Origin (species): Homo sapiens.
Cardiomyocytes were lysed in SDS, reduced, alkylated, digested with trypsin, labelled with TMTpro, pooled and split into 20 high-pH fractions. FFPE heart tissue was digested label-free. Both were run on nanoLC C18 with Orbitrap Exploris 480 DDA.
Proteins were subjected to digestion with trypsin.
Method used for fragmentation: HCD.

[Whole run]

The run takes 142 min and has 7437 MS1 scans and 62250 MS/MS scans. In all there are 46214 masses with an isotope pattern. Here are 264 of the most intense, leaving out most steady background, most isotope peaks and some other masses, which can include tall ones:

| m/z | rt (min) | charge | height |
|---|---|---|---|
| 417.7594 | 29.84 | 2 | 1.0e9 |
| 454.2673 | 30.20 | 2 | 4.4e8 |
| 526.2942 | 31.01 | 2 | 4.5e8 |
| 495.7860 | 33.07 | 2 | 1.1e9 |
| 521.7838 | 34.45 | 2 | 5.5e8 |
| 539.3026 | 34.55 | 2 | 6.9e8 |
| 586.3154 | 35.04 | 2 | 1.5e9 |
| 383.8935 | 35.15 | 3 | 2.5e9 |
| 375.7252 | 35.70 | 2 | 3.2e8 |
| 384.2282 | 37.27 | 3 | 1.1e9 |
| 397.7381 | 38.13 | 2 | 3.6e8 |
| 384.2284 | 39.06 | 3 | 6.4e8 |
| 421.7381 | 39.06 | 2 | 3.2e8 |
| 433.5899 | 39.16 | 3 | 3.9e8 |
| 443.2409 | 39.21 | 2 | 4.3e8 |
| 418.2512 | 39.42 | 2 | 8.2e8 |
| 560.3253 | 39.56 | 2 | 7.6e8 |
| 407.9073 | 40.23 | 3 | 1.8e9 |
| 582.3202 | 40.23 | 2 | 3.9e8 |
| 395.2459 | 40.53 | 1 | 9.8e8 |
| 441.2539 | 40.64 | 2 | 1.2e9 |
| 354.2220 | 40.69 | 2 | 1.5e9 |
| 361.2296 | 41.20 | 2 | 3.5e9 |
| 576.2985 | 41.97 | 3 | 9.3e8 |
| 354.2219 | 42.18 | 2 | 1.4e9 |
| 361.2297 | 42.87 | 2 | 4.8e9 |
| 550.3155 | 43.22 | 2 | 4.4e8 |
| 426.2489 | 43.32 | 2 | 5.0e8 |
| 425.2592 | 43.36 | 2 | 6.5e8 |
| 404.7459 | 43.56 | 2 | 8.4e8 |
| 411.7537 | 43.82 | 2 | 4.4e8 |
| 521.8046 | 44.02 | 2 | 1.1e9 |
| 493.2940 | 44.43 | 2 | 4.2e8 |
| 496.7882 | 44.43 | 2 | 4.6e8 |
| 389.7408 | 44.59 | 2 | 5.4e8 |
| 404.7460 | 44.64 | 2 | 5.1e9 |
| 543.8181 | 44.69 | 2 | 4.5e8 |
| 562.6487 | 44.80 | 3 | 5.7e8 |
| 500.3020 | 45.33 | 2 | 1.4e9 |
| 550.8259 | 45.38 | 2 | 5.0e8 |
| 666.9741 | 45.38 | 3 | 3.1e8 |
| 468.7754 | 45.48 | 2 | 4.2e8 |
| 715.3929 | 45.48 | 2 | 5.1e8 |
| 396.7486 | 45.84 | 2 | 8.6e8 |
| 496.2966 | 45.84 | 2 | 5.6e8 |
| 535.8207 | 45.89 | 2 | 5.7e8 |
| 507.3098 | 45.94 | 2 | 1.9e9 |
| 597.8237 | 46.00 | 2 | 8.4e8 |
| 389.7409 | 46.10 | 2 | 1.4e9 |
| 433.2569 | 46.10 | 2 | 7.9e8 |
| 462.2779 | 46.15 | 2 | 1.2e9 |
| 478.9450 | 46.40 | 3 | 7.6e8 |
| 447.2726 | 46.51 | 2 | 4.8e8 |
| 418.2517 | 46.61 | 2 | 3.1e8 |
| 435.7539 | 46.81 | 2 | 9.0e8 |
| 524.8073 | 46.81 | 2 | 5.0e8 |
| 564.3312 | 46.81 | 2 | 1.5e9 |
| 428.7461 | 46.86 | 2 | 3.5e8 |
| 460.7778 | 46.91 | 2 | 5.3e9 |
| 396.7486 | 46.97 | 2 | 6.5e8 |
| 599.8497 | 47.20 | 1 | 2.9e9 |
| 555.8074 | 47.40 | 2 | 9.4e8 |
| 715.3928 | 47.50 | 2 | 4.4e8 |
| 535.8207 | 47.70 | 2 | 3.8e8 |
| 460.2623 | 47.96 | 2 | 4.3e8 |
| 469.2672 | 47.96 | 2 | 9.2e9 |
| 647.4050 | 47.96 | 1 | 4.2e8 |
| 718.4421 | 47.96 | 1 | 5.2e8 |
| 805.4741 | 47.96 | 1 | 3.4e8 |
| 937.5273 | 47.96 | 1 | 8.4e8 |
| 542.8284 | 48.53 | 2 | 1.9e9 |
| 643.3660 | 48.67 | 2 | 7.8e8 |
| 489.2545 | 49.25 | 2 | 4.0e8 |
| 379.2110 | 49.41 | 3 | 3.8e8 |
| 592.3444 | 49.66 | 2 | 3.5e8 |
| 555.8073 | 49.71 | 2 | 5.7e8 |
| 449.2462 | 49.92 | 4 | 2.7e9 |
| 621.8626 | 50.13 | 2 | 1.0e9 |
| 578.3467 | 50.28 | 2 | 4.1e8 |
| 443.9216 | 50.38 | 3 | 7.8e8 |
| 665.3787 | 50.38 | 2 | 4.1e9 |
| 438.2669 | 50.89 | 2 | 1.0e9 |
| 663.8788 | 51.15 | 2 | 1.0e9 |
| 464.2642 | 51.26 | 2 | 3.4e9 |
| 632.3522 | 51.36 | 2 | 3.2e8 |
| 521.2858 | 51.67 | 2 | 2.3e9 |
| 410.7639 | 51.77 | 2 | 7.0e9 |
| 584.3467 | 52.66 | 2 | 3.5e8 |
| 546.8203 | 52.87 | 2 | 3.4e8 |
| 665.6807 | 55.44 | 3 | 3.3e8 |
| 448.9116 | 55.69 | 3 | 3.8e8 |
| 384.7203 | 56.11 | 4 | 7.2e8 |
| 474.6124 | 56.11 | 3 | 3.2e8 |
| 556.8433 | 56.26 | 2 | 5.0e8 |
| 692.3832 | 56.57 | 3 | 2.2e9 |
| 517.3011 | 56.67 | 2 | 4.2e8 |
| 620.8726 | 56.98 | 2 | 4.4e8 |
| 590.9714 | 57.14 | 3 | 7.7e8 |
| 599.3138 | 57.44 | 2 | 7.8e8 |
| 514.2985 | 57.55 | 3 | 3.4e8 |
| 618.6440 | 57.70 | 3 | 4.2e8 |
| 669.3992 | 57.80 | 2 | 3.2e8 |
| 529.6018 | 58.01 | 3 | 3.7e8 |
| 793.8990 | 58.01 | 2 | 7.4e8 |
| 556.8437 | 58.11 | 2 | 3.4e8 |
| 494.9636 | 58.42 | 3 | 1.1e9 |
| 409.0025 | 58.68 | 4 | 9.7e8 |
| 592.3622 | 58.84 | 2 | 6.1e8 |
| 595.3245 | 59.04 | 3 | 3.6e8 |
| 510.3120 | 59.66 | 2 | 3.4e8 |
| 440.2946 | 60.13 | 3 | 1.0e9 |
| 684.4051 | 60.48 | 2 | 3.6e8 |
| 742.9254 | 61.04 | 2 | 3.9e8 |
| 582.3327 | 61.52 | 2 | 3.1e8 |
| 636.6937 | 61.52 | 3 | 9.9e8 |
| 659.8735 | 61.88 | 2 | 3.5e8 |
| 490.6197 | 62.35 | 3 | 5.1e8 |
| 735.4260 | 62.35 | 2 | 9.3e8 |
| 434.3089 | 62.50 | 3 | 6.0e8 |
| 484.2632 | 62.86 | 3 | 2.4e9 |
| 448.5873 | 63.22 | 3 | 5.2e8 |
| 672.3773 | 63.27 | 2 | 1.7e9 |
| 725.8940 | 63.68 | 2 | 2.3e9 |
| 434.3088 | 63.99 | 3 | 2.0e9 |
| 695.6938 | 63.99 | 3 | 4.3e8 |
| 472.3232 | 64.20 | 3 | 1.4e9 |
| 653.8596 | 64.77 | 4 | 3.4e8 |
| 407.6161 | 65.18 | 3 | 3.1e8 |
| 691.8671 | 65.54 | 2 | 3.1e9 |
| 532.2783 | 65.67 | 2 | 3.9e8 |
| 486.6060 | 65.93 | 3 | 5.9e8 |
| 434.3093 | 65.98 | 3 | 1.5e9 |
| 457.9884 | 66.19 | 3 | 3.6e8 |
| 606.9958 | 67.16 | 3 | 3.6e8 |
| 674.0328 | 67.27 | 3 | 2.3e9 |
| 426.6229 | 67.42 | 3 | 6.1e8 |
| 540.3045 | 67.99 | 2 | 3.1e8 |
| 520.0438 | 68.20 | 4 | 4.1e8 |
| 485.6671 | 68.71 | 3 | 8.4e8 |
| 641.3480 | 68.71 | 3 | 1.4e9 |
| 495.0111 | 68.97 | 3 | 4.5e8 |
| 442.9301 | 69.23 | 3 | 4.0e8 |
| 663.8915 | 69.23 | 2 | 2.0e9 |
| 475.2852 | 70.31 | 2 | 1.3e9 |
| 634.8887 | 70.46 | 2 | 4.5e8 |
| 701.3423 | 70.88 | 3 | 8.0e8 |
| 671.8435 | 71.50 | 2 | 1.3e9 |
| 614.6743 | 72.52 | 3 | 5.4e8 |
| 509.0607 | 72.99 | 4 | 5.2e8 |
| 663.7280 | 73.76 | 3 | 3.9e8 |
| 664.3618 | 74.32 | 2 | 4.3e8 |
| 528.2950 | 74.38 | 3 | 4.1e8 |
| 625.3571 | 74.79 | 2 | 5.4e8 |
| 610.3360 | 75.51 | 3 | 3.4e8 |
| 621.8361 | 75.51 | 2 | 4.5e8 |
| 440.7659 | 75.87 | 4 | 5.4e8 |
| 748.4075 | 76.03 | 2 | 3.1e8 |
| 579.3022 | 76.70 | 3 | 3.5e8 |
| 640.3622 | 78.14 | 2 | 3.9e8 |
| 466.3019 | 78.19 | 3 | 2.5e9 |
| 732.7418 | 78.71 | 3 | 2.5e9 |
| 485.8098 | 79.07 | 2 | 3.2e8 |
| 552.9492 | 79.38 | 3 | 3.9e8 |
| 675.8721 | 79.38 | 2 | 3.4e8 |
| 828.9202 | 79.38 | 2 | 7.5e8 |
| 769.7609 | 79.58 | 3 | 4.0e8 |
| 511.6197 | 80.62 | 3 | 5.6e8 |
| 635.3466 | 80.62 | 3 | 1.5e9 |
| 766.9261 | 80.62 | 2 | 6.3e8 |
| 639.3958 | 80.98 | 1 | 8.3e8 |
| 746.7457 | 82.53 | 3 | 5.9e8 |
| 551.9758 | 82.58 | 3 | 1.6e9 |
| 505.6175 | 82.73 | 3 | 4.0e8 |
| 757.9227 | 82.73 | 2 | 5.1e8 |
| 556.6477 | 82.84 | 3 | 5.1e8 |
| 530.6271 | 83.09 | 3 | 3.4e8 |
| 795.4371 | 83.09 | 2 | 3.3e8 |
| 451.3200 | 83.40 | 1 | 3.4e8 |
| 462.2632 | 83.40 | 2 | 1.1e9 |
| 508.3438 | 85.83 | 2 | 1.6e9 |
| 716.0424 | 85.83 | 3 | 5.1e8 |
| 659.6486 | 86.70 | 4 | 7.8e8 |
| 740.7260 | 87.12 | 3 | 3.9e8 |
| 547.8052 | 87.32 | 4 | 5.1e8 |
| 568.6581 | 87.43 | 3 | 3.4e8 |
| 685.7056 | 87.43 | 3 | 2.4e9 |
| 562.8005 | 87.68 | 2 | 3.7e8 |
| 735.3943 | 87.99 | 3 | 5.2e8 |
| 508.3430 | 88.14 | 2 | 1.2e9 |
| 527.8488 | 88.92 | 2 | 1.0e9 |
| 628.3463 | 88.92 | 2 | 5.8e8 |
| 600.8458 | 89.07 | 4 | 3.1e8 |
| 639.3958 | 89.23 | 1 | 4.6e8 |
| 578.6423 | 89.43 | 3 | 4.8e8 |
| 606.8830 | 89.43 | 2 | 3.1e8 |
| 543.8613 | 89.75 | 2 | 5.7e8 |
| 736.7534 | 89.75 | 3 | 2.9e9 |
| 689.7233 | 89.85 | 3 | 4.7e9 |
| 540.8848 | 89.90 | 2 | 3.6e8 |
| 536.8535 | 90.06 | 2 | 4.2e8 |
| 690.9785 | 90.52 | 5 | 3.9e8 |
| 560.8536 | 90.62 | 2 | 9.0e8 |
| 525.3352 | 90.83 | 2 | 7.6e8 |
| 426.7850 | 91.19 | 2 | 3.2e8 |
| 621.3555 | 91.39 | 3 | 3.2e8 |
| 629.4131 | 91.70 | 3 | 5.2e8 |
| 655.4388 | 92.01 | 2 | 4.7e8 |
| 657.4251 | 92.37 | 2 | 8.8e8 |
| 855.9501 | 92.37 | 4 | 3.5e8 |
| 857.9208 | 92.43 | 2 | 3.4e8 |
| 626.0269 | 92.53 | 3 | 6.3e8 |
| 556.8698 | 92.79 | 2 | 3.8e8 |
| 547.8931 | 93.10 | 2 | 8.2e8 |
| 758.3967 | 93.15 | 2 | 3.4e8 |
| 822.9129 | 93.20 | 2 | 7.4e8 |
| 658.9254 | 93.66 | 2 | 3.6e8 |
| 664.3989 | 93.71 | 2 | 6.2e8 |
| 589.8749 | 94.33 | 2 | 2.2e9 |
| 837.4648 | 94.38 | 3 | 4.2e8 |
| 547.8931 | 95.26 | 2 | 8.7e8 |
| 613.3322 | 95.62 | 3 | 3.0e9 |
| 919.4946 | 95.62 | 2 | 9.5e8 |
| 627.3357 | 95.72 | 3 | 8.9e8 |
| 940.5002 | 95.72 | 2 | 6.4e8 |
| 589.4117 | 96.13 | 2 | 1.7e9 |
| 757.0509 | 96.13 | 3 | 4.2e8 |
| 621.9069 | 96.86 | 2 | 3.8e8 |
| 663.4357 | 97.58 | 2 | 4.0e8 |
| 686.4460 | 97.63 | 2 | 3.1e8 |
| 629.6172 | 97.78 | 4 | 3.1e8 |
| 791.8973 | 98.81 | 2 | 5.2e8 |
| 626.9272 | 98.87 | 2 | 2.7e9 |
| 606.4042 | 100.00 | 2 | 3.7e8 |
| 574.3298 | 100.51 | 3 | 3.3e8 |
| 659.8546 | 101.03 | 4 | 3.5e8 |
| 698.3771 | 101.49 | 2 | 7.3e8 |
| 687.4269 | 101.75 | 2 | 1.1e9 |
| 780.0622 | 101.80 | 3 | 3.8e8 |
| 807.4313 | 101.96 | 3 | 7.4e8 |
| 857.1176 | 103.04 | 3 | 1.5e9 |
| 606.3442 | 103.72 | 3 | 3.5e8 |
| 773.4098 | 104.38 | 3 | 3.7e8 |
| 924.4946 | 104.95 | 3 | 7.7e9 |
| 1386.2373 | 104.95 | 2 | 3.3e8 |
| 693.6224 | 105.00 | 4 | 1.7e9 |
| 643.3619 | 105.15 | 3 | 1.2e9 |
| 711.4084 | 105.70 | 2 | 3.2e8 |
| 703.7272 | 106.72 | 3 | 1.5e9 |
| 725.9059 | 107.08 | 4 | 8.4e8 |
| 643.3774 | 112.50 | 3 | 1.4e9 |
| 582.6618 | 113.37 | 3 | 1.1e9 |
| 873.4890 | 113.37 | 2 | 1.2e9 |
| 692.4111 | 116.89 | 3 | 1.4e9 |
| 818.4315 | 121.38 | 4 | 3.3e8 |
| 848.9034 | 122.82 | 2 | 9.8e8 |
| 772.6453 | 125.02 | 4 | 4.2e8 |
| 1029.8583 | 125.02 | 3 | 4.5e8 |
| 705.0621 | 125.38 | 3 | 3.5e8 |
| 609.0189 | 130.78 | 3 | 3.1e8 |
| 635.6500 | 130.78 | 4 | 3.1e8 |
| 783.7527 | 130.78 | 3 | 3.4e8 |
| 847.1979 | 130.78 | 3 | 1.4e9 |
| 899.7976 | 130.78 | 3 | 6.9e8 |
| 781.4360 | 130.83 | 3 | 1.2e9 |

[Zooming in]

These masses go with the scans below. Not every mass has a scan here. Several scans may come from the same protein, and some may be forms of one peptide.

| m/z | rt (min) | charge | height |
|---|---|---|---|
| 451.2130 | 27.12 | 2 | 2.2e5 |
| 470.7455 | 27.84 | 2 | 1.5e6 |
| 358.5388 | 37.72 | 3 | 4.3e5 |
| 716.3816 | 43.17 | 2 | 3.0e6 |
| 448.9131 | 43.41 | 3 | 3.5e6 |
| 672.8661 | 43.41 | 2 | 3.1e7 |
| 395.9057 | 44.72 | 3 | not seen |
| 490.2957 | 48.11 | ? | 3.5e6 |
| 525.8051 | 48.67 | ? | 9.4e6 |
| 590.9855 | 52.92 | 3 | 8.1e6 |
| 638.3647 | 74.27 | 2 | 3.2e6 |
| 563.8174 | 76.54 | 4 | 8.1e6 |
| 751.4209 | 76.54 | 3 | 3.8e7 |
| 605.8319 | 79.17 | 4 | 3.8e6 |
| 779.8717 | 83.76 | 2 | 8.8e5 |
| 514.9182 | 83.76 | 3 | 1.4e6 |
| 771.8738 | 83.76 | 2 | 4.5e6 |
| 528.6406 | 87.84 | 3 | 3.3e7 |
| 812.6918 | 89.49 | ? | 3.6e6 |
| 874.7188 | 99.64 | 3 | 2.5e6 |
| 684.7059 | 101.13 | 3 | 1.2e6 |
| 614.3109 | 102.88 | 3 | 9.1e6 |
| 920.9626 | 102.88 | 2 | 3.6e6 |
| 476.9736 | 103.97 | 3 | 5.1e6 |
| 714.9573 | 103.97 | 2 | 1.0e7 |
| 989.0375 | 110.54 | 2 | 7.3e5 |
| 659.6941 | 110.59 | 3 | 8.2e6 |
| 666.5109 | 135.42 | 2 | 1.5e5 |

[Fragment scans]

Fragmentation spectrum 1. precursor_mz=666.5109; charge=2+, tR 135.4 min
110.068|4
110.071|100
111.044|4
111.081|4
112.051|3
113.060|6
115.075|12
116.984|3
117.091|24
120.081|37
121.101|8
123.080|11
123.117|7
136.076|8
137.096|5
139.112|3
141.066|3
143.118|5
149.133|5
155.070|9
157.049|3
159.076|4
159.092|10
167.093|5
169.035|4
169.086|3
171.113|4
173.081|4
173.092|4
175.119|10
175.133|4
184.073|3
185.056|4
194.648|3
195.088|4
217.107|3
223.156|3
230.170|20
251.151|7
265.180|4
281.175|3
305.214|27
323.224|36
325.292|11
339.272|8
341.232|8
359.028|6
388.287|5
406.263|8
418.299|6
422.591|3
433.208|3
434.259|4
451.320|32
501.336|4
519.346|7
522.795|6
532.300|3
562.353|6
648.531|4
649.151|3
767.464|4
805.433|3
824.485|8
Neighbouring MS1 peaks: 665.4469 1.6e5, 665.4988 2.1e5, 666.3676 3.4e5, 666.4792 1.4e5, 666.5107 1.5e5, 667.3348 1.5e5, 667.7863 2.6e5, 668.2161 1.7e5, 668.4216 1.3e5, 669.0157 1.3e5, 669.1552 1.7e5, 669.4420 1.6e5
Best candidate: unidentified

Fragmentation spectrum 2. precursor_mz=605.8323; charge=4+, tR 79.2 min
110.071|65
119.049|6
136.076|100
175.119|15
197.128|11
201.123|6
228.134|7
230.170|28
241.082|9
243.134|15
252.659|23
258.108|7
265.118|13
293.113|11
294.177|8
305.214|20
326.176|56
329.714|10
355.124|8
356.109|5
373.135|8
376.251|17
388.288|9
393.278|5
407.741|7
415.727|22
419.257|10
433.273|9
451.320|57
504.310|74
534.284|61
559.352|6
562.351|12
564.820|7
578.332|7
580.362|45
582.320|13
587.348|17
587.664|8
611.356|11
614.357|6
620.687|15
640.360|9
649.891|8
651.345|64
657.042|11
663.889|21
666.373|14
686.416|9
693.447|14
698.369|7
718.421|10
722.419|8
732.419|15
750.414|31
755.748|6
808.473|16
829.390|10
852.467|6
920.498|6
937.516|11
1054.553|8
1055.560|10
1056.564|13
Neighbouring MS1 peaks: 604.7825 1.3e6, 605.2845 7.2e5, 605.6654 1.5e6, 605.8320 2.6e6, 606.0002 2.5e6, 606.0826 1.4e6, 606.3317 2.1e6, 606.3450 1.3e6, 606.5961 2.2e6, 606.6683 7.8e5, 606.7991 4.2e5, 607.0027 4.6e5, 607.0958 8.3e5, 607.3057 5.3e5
Best candidate: no reliable match
A peptide near this m/z would explain some peaks: [TMTpro]-AQM[Oxidation]VQEDLEK[TMTpro] (3+, m/z 605.66): 451.320 = y1; 504.310 = b2; 580.362 = y2; 651.345 = b3; 693.447 = y3; 750.414 = b4; 808.473 = y4; 937.516 = y5

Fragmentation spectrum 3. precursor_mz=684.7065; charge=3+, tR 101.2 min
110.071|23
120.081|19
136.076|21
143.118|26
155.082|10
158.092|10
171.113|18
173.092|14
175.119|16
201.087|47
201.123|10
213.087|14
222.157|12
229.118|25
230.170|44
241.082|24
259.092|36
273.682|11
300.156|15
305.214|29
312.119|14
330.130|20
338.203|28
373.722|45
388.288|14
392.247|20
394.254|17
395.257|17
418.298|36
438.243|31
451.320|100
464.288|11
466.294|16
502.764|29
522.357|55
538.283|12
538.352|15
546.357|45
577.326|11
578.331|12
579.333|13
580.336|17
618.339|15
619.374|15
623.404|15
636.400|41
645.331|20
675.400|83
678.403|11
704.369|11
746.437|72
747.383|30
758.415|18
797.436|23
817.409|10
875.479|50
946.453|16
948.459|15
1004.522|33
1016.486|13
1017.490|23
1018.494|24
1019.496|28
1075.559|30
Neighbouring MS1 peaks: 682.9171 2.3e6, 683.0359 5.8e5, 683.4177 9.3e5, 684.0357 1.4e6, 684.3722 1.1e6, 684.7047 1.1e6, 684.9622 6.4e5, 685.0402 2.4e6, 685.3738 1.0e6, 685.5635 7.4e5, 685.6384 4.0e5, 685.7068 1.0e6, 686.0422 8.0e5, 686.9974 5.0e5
Best candidate: no peptide assigned

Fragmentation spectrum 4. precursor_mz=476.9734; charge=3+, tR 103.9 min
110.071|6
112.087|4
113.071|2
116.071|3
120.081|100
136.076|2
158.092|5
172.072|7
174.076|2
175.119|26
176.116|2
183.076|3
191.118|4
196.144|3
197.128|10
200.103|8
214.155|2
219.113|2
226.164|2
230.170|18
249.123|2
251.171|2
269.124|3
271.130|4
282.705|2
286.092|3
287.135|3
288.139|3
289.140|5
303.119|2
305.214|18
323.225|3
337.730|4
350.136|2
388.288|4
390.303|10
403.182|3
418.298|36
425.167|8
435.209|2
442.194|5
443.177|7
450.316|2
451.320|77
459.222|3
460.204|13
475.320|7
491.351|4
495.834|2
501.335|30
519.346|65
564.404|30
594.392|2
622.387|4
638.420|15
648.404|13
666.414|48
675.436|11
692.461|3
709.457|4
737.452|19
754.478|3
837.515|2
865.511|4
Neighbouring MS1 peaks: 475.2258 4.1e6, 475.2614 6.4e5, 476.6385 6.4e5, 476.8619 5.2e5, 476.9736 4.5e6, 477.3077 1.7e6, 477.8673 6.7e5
Best candidate: [TMTpro]-LTFAQLK[TMTpro] (prob. 0.98)
Source protein: Medium-chain acyl-CoA ligase ACSF2, mitochondrial (ACSF2, Q96CM8)
Peak annotations: 120.081 = imm F; 191.118 = int FA-28; 200.103 = int AQ; 219.113 = int FA; 226.164 = y1(2+); 249.123 = int TF; 282.705 = y2(2+); 305.214 = intact tag; 390.303 = a1; 418.298 = b1; 451.320 = y1; 491.351 = a2; 501.335 = b2-18; 519.346 = b2; 564.404 = y2; 638.420 = a3; 648.404 = b3-18; 666.414 = b3; 675.436 = y3-17; 692.461 = y3; 709.457 = a4; 737.452 = b4; 837.515 = a5; 865.511 = b5

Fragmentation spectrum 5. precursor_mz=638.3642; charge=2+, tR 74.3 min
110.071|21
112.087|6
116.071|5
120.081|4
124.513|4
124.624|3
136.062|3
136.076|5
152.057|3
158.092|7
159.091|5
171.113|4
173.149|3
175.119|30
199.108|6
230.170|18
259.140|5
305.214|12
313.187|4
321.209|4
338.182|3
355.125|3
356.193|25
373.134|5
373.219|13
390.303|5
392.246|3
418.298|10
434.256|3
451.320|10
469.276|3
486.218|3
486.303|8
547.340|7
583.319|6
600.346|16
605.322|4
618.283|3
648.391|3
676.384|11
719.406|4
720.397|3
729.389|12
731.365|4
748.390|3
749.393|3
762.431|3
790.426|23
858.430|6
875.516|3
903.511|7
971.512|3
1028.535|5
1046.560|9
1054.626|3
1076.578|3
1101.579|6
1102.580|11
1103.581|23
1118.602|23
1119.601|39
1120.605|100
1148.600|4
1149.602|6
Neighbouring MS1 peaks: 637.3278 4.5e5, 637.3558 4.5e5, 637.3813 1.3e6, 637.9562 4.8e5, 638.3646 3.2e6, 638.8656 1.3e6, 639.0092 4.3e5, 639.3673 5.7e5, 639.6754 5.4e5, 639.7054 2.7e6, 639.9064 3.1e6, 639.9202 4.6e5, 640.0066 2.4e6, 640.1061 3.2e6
Best candidate: [TMTpro]-LEENLPTR (prob. 0.99)
Source protein: C2 domain-containing protein 5 (C2CD5, Q86YS7)
Peak annotations: 112.087 = imm R-17; 158.092 = y1-17; 175.119 = y1; 259.140 = y2-17; 305.214 = intact tag; 355.125 = int EEN-18; 356.193 = y3-17; 373.134 = int EEN; 373.219 = y3; 390.303 = a1; 418.298 = b1; 469.276 = y4-17; 486.218 = int EENL; 486.303 = y4; 547.340 = b2; 583.319 = y5-17; 600.346 = y5; 648.391 = a3; 676.384 = b3; 729.389 = y6; 762.431 = a4; 790.426 = b4; 858.430 = y7; 875.516 = a5; 903.511 = b5

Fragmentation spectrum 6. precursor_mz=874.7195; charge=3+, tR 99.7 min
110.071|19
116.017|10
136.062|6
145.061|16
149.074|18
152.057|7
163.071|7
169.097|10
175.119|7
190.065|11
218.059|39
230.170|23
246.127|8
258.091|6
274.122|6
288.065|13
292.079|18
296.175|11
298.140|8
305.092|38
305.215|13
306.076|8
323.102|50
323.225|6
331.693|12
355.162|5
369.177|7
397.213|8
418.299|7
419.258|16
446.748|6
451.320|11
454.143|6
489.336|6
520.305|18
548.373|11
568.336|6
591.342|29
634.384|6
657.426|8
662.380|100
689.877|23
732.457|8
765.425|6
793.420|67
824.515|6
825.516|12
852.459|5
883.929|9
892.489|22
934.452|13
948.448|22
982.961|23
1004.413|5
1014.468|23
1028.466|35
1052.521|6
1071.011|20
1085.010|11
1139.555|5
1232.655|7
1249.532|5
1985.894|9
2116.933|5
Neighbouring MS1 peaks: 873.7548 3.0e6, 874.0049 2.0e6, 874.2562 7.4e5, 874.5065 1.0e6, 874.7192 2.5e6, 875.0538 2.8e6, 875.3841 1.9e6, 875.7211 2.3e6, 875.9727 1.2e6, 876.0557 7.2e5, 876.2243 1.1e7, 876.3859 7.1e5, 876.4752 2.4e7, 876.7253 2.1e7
Best candidate: [TMTpro]-NTAAMVC[Carbamidomethyl]SLENRDEC[Carbamidomethyl]LMC[Carbamidomethyl]GS (prob. 0.99)
Source protein: Ribonucleoside-diphosphate reductase large subunit (RRM1, P23921)
Peak annotations: 145.061 = y2-18; 163.071 = y2; 190.065 = int C[Carbamidomethyl]G-28; 218.059 = int C[Carbamidomethyl]G; 246.127 = int C[Carbamidomethyl]L-28; 274.122 = int C[Carbamidomethyl]L; 292.079 = int MC[Carbamidomethyl]; 305.092 = y3-18; 305.215 = intact tag; 323.102 = y3; 419.258 = b1; 454.143 = y4; 520.305 = b2; 591.342 = b3; 634.384 = a4; 662.380 = b4; 765.425 = a5; 793.420 = b5; 883.929 = b13(2+); 892.489 = b6; 948.448 = b14(2+); 1028.466 = b15(2+); 1052.521 = b7; 1085.010 = b16(2+); 1139.555 = b8

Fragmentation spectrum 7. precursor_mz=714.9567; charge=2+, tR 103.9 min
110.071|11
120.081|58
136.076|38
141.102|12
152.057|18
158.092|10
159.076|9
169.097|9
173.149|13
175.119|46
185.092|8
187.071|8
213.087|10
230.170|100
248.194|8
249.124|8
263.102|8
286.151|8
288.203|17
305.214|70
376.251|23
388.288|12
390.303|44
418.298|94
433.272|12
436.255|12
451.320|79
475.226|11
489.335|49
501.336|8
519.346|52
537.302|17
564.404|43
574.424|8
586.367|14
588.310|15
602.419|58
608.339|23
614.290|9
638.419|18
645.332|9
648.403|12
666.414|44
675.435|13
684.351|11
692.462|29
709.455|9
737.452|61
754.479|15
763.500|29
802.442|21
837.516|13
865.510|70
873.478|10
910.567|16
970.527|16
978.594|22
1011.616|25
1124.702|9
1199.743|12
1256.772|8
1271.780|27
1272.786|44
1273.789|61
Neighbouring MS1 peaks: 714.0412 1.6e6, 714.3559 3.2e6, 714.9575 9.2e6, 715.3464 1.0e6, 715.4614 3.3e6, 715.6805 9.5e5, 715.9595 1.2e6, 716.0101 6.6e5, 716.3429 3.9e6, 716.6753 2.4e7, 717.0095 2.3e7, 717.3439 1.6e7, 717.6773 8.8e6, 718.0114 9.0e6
Same neutral mass as scan 4, at another charge and at about the same time. Shared peaks include that scan's b1, b2, b3, b4, b5, y1, y2 and y3.
Best candidate: [TMTpro]-LTFAQLK[TMTpro] (prob. 0.99)
Source protein: Medium-chain acyl-CoA ligase ACSF2, mitochondrial (ACSF2, Q96CM8)
Peak annotations: 120.081 = imm F; 249.124 = int TF; 305.214 = intact tag; 390.303 = a1; 418.298 = b1; 451.320 = y1; 501.336 = b2-18; 519.346 = b2; 564.404 = y2; 638.419 = a3; 648.403 = b3-18; 666.414 = b3; 675.435 = y3-17; 692.462 = y3; 709.455 = a4; 737.452 = b4; 763.500 = y4; 837.516 = a5; 865.510 = b5; 910.567 = y5; 978.594 = b6; 1011.616 = y6

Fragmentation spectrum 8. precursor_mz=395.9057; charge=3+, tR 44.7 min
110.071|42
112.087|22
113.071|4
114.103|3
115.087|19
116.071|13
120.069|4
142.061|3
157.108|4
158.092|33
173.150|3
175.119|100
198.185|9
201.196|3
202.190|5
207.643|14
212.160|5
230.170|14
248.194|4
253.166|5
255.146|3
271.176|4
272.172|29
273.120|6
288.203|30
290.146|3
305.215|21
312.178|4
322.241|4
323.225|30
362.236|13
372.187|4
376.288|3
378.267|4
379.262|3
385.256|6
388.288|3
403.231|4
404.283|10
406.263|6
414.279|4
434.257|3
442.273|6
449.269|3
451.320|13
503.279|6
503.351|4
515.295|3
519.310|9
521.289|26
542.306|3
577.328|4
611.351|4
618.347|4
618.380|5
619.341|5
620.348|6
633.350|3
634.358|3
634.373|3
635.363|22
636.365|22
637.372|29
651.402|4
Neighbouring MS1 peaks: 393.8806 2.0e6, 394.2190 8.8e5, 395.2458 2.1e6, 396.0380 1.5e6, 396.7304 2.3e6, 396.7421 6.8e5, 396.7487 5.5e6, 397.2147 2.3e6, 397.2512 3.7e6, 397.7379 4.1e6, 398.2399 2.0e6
Best candidate: [TMTpro]-RNPEPLR (prob. 0.95)
Source protein: NADH dehydrogenase [ubiquinone] 1 subunit C2 (NDUFC2, O95298) (or a close relative)
Peak annotations: 112.087 = imm R-17; 157.108 = y1-18; 158.092 = y1-17; 175.119 = y1; 271.176 = y2-17; 288.203 = y2; 305.215 = intact tag; 385.256 = y3; 611.351 = y5

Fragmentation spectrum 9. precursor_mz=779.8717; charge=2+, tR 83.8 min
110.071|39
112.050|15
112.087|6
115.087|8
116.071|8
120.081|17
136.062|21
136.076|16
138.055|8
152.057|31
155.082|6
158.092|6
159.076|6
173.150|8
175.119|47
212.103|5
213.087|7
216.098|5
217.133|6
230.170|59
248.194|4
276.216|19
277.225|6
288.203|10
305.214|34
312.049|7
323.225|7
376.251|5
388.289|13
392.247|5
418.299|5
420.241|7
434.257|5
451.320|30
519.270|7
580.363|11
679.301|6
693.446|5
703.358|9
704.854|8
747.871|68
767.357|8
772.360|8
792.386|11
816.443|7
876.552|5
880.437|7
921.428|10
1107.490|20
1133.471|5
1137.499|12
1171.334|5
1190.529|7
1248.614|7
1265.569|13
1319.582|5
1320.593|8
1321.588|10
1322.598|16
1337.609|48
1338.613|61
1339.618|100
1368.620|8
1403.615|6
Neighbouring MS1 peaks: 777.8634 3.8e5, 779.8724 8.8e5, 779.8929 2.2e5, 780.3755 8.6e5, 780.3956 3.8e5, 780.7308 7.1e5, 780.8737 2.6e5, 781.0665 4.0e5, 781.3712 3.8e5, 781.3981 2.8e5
Best candidate: [TMTpro]-M[Oxidation]GEEIC[Carbamidomethyl]AC[Carbamidomethyl]IR (prob. 0.90)
Source protein: Medium-chain acyl-CoA ligase ACSF2, mitochondrial (ACSF2, Q96CM8)
Peak annotations: 112.087 = imm R-17; 158.092 = y1-17; 175.119 = y1; 288.203 = y2; 305.214 = intact tag; 519.270 = y4; 679.301 = y5; 703.358 = b4-64; 747.871 = parent-64(2+); 767.357 = b4; 792.386 = y6; 816.443 = b5-64; 880.437 = b5; 921.428 = y7; 1107.490 = y9

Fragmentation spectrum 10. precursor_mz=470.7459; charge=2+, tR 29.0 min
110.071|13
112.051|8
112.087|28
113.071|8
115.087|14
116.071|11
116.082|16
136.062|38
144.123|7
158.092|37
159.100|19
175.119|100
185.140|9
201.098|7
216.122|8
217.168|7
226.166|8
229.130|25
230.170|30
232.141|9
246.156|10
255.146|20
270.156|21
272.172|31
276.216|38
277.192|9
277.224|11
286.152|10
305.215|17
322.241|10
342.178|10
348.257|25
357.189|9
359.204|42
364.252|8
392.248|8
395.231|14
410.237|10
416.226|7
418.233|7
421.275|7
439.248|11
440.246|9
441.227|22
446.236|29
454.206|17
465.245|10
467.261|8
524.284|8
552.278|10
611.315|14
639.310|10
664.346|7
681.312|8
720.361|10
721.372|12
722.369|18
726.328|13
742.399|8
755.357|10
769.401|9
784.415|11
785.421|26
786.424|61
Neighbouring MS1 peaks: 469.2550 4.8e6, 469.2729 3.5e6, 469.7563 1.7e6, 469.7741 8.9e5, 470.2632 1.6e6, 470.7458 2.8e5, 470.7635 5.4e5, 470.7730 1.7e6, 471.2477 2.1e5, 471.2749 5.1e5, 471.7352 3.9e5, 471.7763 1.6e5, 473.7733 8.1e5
Best candidate: not identified

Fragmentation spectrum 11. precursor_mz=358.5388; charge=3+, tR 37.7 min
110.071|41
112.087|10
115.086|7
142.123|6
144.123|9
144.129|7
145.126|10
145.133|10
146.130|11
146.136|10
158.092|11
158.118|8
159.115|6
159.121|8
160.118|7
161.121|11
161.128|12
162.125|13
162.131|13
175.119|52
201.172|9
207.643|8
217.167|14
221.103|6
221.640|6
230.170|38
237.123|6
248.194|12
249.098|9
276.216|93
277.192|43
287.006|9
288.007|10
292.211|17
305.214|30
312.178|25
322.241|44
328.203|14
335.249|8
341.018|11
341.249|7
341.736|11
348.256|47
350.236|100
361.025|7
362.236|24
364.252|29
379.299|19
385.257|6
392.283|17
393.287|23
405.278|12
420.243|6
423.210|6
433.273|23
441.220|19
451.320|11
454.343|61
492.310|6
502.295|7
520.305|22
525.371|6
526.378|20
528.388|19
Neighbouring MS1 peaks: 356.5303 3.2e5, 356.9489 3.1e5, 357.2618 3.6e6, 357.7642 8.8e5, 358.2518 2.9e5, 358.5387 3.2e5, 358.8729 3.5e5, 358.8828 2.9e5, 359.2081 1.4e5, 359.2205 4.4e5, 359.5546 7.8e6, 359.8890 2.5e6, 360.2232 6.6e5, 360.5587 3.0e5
Best candidate: [TMTpro]-GASIEHR (prob. 0.99)
Source protein: Ankyrin repeat domain-containing protein 17 (ANKRD17, O75179)
Peak annotations: 110.071 = imm H; 112.087 = imm R-17; 158.092 = y1-17; 175.119 = y1; 305.214 = intact tag; 312.178 = y2; 362.236 = b1; 405.278 = a2; 423.210 = y3-18; 433.273 = b2; 441.220 = y3; 492.310 = a3; 502.295 = b3-18; 520.305 = b3

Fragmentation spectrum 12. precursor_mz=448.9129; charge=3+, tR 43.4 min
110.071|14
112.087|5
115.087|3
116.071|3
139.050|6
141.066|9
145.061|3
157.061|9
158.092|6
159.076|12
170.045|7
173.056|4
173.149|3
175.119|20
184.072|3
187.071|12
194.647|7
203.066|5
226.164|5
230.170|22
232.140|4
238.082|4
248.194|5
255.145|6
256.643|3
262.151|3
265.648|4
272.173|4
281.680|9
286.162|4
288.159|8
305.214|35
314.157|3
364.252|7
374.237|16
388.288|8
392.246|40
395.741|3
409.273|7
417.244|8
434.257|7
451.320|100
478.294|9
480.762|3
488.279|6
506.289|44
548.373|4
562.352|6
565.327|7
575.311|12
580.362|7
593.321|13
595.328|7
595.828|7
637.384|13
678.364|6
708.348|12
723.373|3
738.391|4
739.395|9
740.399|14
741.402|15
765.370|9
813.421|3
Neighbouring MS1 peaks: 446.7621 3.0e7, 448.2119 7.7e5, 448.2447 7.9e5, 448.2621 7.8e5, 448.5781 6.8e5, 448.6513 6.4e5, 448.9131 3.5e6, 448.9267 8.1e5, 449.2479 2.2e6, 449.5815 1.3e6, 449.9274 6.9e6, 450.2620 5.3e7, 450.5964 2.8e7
Best candidate: [TMTpro]-SNSDGEK[TMTpro] (prob. 0.99)
Source protein: Guanine nucleotide-binding protein G(s) subunit alpha isoforms short (GNAS, P63092)
Peak annotations: 145.061 = int DG-28; 159.076 = int GE-28; 173.056 = int DG; 187.071 = int GE; 203.066 = int SD; 226.164 = y1(2+); 281.680 = y2-18(2+); 305.214 = intact tag; 364.252 = a1; 392.246 = b1; 451.320 = y1; 478.294 = a2; 488.279 = b2-18; 506.289 = b2; 562.352 = y2-18; 565.327 = a3; 575.311 = b3-18; 580.362 = y2; 593.321 = b3; 637.384 = y3; 708.348 = b4; 765.370 = b5

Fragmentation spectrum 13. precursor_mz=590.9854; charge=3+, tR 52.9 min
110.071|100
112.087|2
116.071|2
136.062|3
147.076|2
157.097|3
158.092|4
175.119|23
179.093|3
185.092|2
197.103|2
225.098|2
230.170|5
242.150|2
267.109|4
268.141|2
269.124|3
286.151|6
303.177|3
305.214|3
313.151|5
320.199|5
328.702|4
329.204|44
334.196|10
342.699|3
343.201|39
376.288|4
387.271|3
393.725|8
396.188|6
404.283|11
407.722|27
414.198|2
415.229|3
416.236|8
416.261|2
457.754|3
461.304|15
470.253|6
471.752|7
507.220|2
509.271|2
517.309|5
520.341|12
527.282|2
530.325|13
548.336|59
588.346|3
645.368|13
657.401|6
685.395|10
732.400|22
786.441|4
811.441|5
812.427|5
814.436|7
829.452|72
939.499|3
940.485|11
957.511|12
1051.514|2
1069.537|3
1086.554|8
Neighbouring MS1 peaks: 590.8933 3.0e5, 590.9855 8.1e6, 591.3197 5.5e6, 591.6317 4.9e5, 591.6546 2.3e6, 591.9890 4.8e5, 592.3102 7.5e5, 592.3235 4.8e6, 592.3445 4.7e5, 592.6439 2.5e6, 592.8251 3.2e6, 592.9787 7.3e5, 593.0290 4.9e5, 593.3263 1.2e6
Best candidate: [TMTpro]-VGSHEQPSGATLQR (prob. 0.99)
Source protein: Protein MTSS 2 (MTSS2, Q765P7)
Peak annotations: 110.071 = imm H; 112.087 = imm R-17; 157.097 = int PS-28; 158.092 = y1-17; 175.119 = y1; 185.092 = int PS; 197.103 = int SH-28; 225.098 = int SH; 242.150 = int LQ; 267.109 = int HE; 286.151 = y2-17; 303.177 = y2; 305.214 = intact tag; 313.151 = int QPS; 334.196 = b4-18(2+); 343.201 = b4(2+); 376.288 = a1; 404.283 = b1; 407.722 = b5(2+); 414.198 = int PSGAT; 415.229 = y8(2+); 416.261 = y3; 461.304 = b2; 470.253 = y9-18(2+); 471.752 = b6(2+); 517.309 = y4; 520.341 = a3; 527.282 = int PSGATL; 530.325 = b3-18; 548.336 = b3; 588.346 = y5; 645.368 = y6; 657.401 = a4; 685.395 = b4; 732.400 = y7; 786.441 = a5; 811.441 = y8-18; 812.427 = y8-17; 814.436 = b5; 829.452 = y8; 939.499 = y9-18; 940.485 = y9-17; 957.511 = y9; 1086.554 = y10

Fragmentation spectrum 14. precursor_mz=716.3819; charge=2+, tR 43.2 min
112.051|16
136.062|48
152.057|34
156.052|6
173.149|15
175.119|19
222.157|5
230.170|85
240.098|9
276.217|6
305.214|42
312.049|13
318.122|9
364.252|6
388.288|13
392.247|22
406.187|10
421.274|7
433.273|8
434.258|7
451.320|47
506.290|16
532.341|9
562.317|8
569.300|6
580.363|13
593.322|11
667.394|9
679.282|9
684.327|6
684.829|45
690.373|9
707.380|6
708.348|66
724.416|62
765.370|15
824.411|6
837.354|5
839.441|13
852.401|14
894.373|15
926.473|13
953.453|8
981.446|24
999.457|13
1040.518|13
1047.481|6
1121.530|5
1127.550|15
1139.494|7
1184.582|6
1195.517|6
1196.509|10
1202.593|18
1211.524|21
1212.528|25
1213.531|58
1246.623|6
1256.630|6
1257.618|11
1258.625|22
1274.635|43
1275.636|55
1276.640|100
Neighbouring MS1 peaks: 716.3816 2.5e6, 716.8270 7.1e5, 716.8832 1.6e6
Best candidate: [TMTpro]-SNSDGSEK[TMTpro] (prob. 0.99)
Source protein: a variant or close relative of Guanine nucleotide-binding protein G(s) subunit alpha isoforms short (GNAS, P63092)
Peak annotations: 305.214 = intact tag; 364.252 = a1; 392.247 = b1; 451.320 = y1; 506.290 = b2; 580.363 = y2; 593.322 = b3; 667.394 = y3; 707.380 = parent-18(2+); 708.348 = b4; 724.416 = y4; 765.370 = b5; 824.411 = a6; 839.441 = y5; 852.401 = b6; 926.473 = y6; 953.453 = a7; 981.446 = b7; 1040.518 = y7

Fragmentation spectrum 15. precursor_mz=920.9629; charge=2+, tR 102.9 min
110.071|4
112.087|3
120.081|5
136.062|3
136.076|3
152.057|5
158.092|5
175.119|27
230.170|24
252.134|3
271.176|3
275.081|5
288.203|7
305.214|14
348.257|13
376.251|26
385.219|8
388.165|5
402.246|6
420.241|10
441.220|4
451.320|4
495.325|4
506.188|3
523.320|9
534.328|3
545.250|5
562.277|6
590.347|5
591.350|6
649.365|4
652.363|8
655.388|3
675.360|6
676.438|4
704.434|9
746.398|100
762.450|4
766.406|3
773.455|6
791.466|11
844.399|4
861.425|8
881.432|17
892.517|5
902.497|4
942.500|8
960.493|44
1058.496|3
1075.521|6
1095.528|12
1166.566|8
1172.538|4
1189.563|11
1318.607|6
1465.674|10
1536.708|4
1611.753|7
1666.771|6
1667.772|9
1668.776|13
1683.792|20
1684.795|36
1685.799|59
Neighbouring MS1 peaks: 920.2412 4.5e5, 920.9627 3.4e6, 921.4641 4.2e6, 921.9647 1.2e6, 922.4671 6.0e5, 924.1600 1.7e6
Best candidate: [TMTpro]-AFENDVDALC[Carbamidomethyl]NLR (prob. 0.99)
Source protein: Propionyl-CoA carboxylase beta chain, mitochondrial (PCCB, P05166)
Peak annotations: 112.087 = imm R-17; 120.081 = imm F; 158.092 = y1-17; 175.119 = y1; 271.176 = y2-17; 275.081 = int C[Carbamidomethyl]N; 288.203 = y2; 305.214 = intact tag; 348.257 = a1; 376.251 = b1; 385.219 = y3-17; 388.165 = int LC[Carbamidomethyl]N; 402.246 = y3; 495.325 = a2; 506.188 = int FEND; 523.320 = b2; 545.250 = y4-17; 562.277 = y4; 652.363 = b3; 675.360 = y5; 746.398 = y6; 766.406 = b4; 844.399 = y7-17; 861.425 = y7; 881.432 = b5; 960.493 = y8; 1058.496 = y9-17; 1075.521 = y9; 1095.528 = b7; 1166.566 = b8; 1172.538 = y10-17; 1189.563 = y10; 1318.607 = y11; 1465.674 = y12; 1536.708 = b11-17

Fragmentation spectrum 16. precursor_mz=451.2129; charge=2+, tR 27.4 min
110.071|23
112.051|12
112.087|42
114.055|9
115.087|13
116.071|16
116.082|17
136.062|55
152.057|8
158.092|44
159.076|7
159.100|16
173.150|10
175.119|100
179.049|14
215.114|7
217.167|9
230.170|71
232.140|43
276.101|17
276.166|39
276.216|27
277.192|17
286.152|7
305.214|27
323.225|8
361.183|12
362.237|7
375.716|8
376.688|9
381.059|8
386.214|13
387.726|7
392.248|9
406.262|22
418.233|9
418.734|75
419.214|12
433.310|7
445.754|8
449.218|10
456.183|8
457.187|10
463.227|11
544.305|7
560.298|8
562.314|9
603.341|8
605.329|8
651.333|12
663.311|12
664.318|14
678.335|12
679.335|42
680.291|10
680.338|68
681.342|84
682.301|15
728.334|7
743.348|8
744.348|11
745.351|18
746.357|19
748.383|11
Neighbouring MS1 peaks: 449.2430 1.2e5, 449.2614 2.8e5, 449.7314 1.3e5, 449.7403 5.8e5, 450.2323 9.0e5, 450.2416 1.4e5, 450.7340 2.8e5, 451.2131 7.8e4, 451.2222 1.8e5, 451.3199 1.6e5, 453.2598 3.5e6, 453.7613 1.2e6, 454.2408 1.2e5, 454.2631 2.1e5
Best candidate: not identified

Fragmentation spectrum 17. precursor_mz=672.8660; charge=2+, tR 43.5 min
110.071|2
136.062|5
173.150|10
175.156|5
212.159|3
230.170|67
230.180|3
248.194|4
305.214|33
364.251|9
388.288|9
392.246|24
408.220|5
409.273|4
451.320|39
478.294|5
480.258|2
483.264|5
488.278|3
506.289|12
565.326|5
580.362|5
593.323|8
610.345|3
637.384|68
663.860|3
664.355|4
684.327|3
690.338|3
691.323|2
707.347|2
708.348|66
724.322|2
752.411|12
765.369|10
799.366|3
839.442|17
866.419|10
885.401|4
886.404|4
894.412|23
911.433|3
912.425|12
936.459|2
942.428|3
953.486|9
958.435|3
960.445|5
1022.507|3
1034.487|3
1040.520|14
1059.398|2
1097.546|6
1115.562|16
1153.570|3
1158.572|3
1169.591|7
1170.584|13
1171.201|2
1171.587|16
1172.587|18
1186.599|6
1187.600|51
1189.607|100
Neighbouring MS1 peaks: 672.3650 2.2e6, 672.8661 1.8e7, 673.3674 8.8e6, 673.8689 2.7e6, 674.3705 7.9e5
Same neutral mass as scan 12, at another charge and at about the same time. Shared peaks include that scan's b1, b2, b3, b4, b5, y1, y2 and y3.
Best candidate: [TMTpro]-SNSDGEK[TMTpro] (prob. 0.99)
Source protein: Guanine nucleotide-binding protein G(s) subunit alpha isoforms short (GNAS, P63092)
Peak annotations: 305.214 = intact tag; 364.251 = a1; 392.246 = b1; 451.320 = y1; 478.294 = a2; 488.278 = b2-18; 506.289 = b2; 565.326 = a3; 580.362 = y2; 593.323 = b3; 637.384 = y3; 663.860 = parent-18(2+); 664.355 = parent-17(2+); 690.338 = b4-18; 691.323 = b4-17; 708.348 = b4; 752.411 = y4; 765.369 = b5; 839.442 = y5; 866.419 = a6; 894.412 = b6; 936.459 = y6-17; 953.486 = y6

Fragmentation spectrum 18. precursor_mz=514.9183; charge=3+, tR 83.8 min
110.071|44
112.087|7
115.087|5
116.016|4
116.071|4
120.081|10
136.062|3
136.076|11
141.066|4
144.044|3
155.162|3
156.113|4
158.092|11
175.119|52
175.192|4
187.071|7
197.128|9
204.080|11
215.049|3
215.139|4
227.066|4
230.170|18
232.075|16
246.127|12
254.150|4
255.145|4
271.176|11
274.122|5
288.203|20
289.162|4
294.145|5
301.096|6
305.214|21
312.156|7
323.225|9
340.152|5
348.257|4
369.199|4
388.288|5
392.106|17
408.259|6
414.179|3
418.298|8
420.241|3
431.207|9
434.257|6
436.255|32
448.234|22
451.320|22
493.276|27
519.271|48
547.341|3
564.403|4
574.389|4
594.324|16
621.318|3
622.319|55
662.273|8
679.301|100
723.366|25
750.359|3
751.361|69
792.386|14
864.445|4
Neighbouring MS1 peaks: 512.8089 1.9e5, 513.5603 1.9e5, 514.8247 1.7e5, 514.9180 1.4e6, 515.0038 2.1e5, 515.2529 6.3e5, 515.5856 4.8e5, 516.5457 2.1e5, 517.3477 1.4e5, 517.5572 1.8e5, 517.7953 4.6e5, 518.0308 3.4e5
Compared with scan 9, the neutral mass is about 16.00 Da lighter. Shared peaks include that scan's y1, y2, y4, y5 and y6. Shifted by that mass: scan 9's b4 to 751.361, b5 to 864.445.
Best candidate: [TMTpro]-MGEEIC[Carbamidomethyl]AC[Carbamidomethyl]IR (prob. 0.99)
Source protein: Medium-chain acyl-CoA ligase ACSF2, mitochondrial (ACSF2, Q96CM8)
Peak annotations: 112.087 = imm R-17; 158.092 = y1-17; 175.119 = y1; 187.071 = int GE; 204.080 = int C[Carbamidomethyl]A-28; 232.075 = int C[Carbamidomethyl]A; 246.127 = int IC[Carbamidomethyl]-28; 271.176 = y2-17; 274.122 = int IC[Carbamidomethyl]; 288.203 = y2; 305.214 = intact tag; 340.152 = y5(2+); 392.106 = int C[Carbamidomethyl]AC[Carbamidomethyl]; 408.259 = a1; 431.207 = y3-17; 436.255 = b1; 448.234 = y3; 493.276 = b2; 519.271 = y4; 594.324 = a3; 622.319 = b3; 662.273 = y5-17; 679.301 = y5; 723.366 = a4; 751.361 = b4; 792.386 = y6; 864.445 = b5

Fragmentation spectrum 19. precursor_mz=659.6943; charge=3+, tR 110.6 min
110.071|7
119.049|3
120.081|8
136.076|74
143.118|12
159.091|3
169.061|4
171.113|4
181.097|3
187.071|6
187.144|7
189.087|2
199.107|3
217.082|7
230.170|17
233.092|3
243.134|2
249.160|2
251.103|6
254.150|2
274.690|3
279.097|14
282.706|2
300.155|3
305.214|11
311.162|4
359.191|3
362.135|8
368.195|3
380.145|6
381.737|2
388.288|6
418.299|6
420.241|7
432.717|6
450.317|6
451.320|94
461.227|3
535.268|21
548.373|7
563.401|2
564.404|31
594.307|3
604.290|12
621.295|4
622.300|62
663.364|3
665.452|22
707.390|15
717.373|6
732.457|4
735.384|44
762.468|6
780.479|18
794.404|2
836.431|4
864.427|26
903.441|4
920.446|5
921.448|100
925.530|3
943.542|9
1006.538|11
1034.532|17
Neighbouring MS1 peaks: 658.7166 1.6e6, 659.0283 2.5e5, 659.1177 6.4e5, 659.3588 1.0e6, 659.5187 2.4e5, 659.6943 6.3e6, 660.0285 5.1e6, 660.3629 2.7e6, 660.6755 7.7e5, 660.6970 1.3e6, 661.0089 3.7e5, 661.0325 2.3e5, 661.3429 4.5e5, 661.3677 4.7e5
Best candidate: [TMTpro]-DDSIEGIYDTLK[TMTpro] (prob. 0.99)
Source protein: Ribonucleoside-diphosphate reductase large subunit (RRM1, P23921)
Peak annotations: 136.076 = imm Y; 143.118 = int GI-28; 169.061 = int EG-18; 171.113 = int GI; 187.071 = int EG; 189.087 = int DT-28; 217.082 = int DT; 243.134 = int IE; 251.103 = int YD-28; 279.097 = int YD; 282.706 = y2(2+); 300.155 = int IEG; 305.214 = intact tag; 362.135 = int YDT-18; 380.145 = int YDT; 381.737 = y4-18(2+); 420.241 = b1; 451.320 = y1; 535.268 = b2; 564.404 = y2; 594.307 = a3; 604.290 = b3-18; 622.300 = b3; 665.452 = y3; 707.390 = a4; 717.373 = b4-18; 735.384 = b4; 762.468 = y4-18; 780.479 = y4; 836.431 = a5; 864.427 = b5; 903.441 = b6-18; 921.448 = b6; 925.530 = y5-18; 943.542 = y5; 1006.538 = a7; 1034.532 = b7

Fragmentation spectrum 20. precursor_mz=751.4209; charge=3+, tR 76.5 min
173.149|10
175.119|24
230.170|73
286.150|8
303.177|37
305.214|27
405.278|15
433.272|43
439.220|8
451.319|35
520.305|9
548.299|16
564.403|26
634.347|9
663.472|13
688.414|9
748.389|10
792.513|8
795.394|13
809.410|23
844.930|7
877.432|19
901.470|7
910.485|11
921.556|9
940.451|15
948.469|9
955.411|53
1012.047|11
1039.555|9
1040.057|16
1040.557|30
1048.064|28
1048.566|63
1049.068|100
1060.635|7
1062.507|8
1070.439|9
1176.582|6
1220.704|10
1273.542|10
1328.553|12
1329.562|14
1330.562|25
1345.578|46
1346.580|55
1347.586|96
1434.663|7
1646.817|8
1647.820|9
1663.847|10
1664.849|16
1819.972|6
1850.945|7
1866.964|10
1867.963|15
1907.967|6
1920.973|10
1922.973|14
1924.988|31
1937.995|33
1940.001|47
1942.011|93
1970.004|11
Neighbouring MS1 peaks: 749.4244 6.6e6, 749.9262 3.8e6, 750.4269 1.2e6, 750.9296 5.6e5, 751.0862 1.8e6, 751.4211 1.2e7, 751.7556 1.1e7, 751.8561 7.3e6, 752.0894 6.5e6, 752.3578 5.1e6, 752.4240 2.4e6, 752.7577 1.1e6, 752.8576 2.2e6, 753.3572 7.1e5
Best candidate: [TMTpro]-QSNNEANLREEVLK[TMTpro] (prob. 0.99)
Source protein: Programmed cell death 6-interacting protein (PDCD6IP, Q8WUM4)
Peak annotations: 305.214 = intact tag; 405.278 = a1; 433.272 = b1; 451.319 = y1; 520.305 = b2; 564.403 = y2; 634.347 = b3; 663.472 = y3; 688.414 = y9(2+); 748.389 = b4; 792.513 = y4; 795.394 = b11(2+); 844.930 = b12(2+); 877.432 = b5; 901.470 = b13(2+); 921.556 = y5; 948.469 = b6; 1060.635 = y6-17; 1062.507 = b7; 1819.972 = y13
Likely also present: [TMTpro]-QDFNMMEQR (2+, m/z 751.86): 175.119 = y1; 303.177 = y2; 548.299 = b2; 809.410 = b4; 940.451 = b5; 955.411 = y7; 1070.439 = y8

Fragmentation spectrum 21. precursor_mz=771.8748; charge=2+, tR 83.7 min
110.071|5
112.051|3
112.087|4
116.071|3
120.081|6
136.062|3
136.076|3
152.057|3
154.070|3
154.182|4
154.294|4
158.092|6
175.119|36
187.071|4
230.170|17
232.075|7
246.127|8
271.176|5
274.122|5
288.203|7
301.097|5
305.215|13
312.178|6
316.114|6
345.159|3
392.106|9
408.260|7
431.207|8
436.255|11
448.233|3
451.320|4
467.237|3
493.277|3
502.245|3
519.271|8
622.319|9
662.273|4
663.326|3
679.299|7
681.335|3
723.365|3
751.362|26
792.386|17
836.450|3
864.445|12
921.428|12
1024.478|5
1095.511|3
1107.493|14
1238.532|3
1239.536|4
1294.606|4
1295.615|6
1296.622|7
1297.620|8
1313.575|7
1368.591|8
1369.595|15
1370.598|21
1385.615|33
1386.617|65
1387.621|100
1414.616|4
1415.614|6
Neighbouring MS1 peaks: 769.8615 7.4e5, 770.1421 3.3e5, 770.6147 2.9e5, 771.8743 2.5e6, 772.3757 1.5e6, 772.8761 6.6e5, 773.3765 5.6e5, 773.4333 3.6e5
The same neutral mass as scan 18, in a different charge state and at about the same time. Shared peaks include that scan's b4, b5, y1, y2, y3, y4, y5 and y6.
Best candidate: [TMTpro]-MGEEIC[Carbamidomethyl]AC[Carbamidomethyl]IR (prob. 0.99)
Source protein: Medium-chain acyl-CoA ligase ACSF2, mitochondrial (ACSF2, Q96CM8)
Peak annotations: 112.087 = imm R-17; 158.092 = y1-17; 175.119 = y1; 271.176 = y2-17; 288.203 = y2; 305.215 = intact tag; 316.114 = int GEE; 345.159 = int IC[Carbamidomethyl]A; 392.106 = int C[Carbamidomethyl]AC[Carbamidomethyl]; 408.260 = a1; 431.207 = y3-17; 436.255 = b1; 448.233 = y3; 493.277 = b2; 502.245 = y4-17; 519.271 = y4; 622.319 = b3; 662.273 = y5-17; 679.299 = y5; 723.365 = a4; 751.362 = b4; 792.386 = y6; 836.450 = a5; 864.445 = b5; 921.428 = y7; 1024.478 = b6; 1095.511 = b7; 1107.493 = y9

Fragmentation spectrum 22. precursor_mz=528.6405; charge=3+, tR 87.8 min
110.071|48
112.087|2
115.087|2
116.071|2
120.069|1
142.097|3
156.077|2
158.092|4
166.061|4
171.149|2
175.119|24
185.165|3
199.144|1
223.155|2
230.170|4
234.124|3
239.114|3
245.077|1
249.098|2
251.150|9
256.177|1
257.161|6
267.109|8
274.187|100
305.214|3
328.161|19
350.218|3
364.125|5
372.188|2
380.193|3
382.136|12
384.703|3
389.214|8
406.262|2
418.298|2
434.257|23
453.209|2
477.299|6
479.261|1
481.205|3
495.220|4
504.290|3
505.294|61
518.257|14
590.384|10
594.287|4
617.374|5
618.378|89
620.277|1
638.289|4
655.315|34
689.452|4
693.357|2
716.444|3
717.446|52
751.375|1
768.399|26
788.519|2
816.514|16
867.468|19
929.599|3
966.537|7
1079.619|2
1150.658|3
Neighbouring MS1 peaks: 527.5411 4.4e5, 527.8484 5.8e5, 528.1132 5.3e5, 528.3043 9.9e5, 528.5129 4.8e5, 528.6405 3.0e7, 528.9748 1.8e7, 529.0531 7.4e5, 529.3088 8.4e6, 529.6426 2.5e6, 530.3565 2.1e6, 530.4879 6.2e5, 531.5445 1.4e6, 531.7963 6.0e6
Best candidate: [TMTpro]-EALVVLHEDVR (prob. 0.99)
Source protein: Medium-chain acyl-CoA ligase ACSF2, mitochondrial (ACSF2, Q96CM8)
Peak annotations: 110.071 = imm H; 112.087 = imm R-17; 158.092 = y1-17; 171.149 = int VV-28; 175.119 = y1; 199.144 = int VV; 223.155 = int LH-28; 239.114 = int HE-28; 245.077 = int ED; 249.098 = int HE-18; 251.150 = int LH; 256.177 = y2-18; 257.161 = y2-17; 267.109 = int HE; 274.187 = y2; 305.214 = intact tag; 328.161 = y5(2+); 350.218 = int VLH; 364.125 = int HED-18; 372.188 = y3-17; 380.193 = int LHE; 382.136 = int HED; 384.703 = y6(2+); 389.214 = y3; 406.262 = a1; 434.257 = b1; 477.299 = a2; 479.261 = int VLHE; 481.205 = int HEDV; 495.220 = int LHED; 505.294 = b2; 518.257 = y4; 590.384 = a3; 618.378 = b3; 638.289 = y5-17; 655.315 = y5; 689.452 = a4; 717.446 = b4; 751.375 = y6-17; 768.399 = y6; 788.519 = a5; 816.514 = b5; 867.468 = y7; 929.599 = b6; 966.537 = y8; 1079.619 = y9; 1150.658 = y10

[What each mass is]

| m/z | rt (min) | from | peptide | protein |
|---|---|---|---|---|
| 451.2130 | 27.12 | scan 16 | not assigned | - |
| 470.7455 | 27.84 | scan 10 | not assigned | - |
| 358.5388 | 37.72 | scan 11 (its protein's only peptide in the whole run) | [TMTpro]-GASIEHR | ANKRD17 (rests on one peptide) |
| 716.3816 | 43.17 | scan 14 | [TMTpro]-SNSDGSEK[TMTpro] | a variant or close relative of GNAS |
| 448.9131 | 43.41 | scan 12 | [TMTpro]-SNSDGEK[TMTpro] | GNAS |
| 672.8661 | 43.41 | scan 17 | [TMTpro]-SNSDGEK[TMTpro] | GNAS |
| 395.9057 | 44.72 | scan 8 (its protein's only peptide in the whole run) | [TMTpro]-RNPEPLR | NDUFC2 (or a close relative) (rests on one peptide) |
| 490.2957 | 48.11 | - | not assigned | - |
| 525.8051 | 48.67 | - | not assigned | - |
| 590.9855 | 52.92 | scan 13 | [TMTpro]-VGSHEQPSGATLQR | MTSS2 |
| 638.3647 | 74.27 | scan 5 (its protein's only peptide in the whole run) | [TMTpro]-LEENLPTR | C2CD5 (rests on one peptide) |
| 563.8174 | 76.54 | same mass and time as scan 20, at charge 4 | [TMTpro]-QSNNEANLREEVLK[TMTpro] | PDCD6IP |
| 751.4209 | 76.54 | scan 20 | [TMTpro]-QSNNEANLREEVLK[TMTpro] | PDCD6IP |
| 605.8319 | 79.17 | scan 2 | not assigned | - |
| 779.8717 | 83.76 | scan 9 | [TMTpro]-M[Oxidation]GEEIC[Carbamidomethyl]AC[Carbamidomethyl]IR | ACSF2 |
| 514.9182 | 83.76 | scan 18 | [TMTpro]-MGEEIC[Carbamidomethyl]AC[Carbamidomethyl]IR | ACSF2 |
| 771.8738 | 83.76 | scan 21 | [TMTpro]-MGEEIC[Carbamidomethyl]AC[Carbamidomethyl]IR | ACSF2 |
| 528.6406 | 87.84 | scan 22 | [TMTpro]-EALVVLHEDVR | ACSF2 |
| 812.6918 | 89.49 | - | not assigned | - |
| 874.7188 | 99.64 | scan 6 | [TMTpro]-NTAAMVC[Carbamidomethyl]SLENRDEC[Carbamidomethyl]LMC[Carbamidomethyl]GS | RRM1 |
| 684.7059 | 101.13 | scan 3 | not assigned | - |
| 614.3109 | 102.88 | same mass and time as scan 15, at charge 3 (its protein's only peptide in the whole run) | [TMTpro]-AFENDVDALC[Carbamidomethyl]NLR | PCCB (rests on one peptide) |
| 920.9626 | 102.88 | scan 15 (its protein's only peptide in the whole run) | [TMTpro]-AFENDVDALC[Carbamidomethyl]NLR | PCCB (rests on one peptide) |
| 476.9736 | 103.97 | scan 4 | [TMTpro]-LTFAQLK[TMTpro] | ACSF2 |
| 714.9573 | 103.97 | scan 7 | [TMTpro]-LTFAQLK[TMTpro] | ACSF2 |
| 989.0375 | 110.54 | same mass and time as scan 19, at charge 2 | [TMTpro]-DDSIEGIYDTLK[TMTpro] | RRM1 |
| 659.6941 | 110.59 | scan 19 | [TMTpro]-DDSIEGIYDTLK[TMTpro] | RRM1 |
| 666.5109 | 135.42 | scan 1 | not assigned | - |

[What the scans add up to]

- Scans 4, 7, 9, 18, 21 and 22: 3 peptides of Medium-chain acyl-CoA ligase ACSF2, mitochondrial (ACSF2, Q96CM8). These scans cover residues 89-106 and 548-557 of its 615 residues.
- Scans 6 and 19: 2 peptides of Ribonucleoside-diphosphate reductase large subunit (RRM1, P23921). These scans cover residues 225-236 and 773-792 of its 792 residues.
- Scans 12, 14 and 17: 2 peptides of Guanine nucleotide-binding protein G(s) subunit alpha isoforms short (GNAS, P63092) or of its close relatives.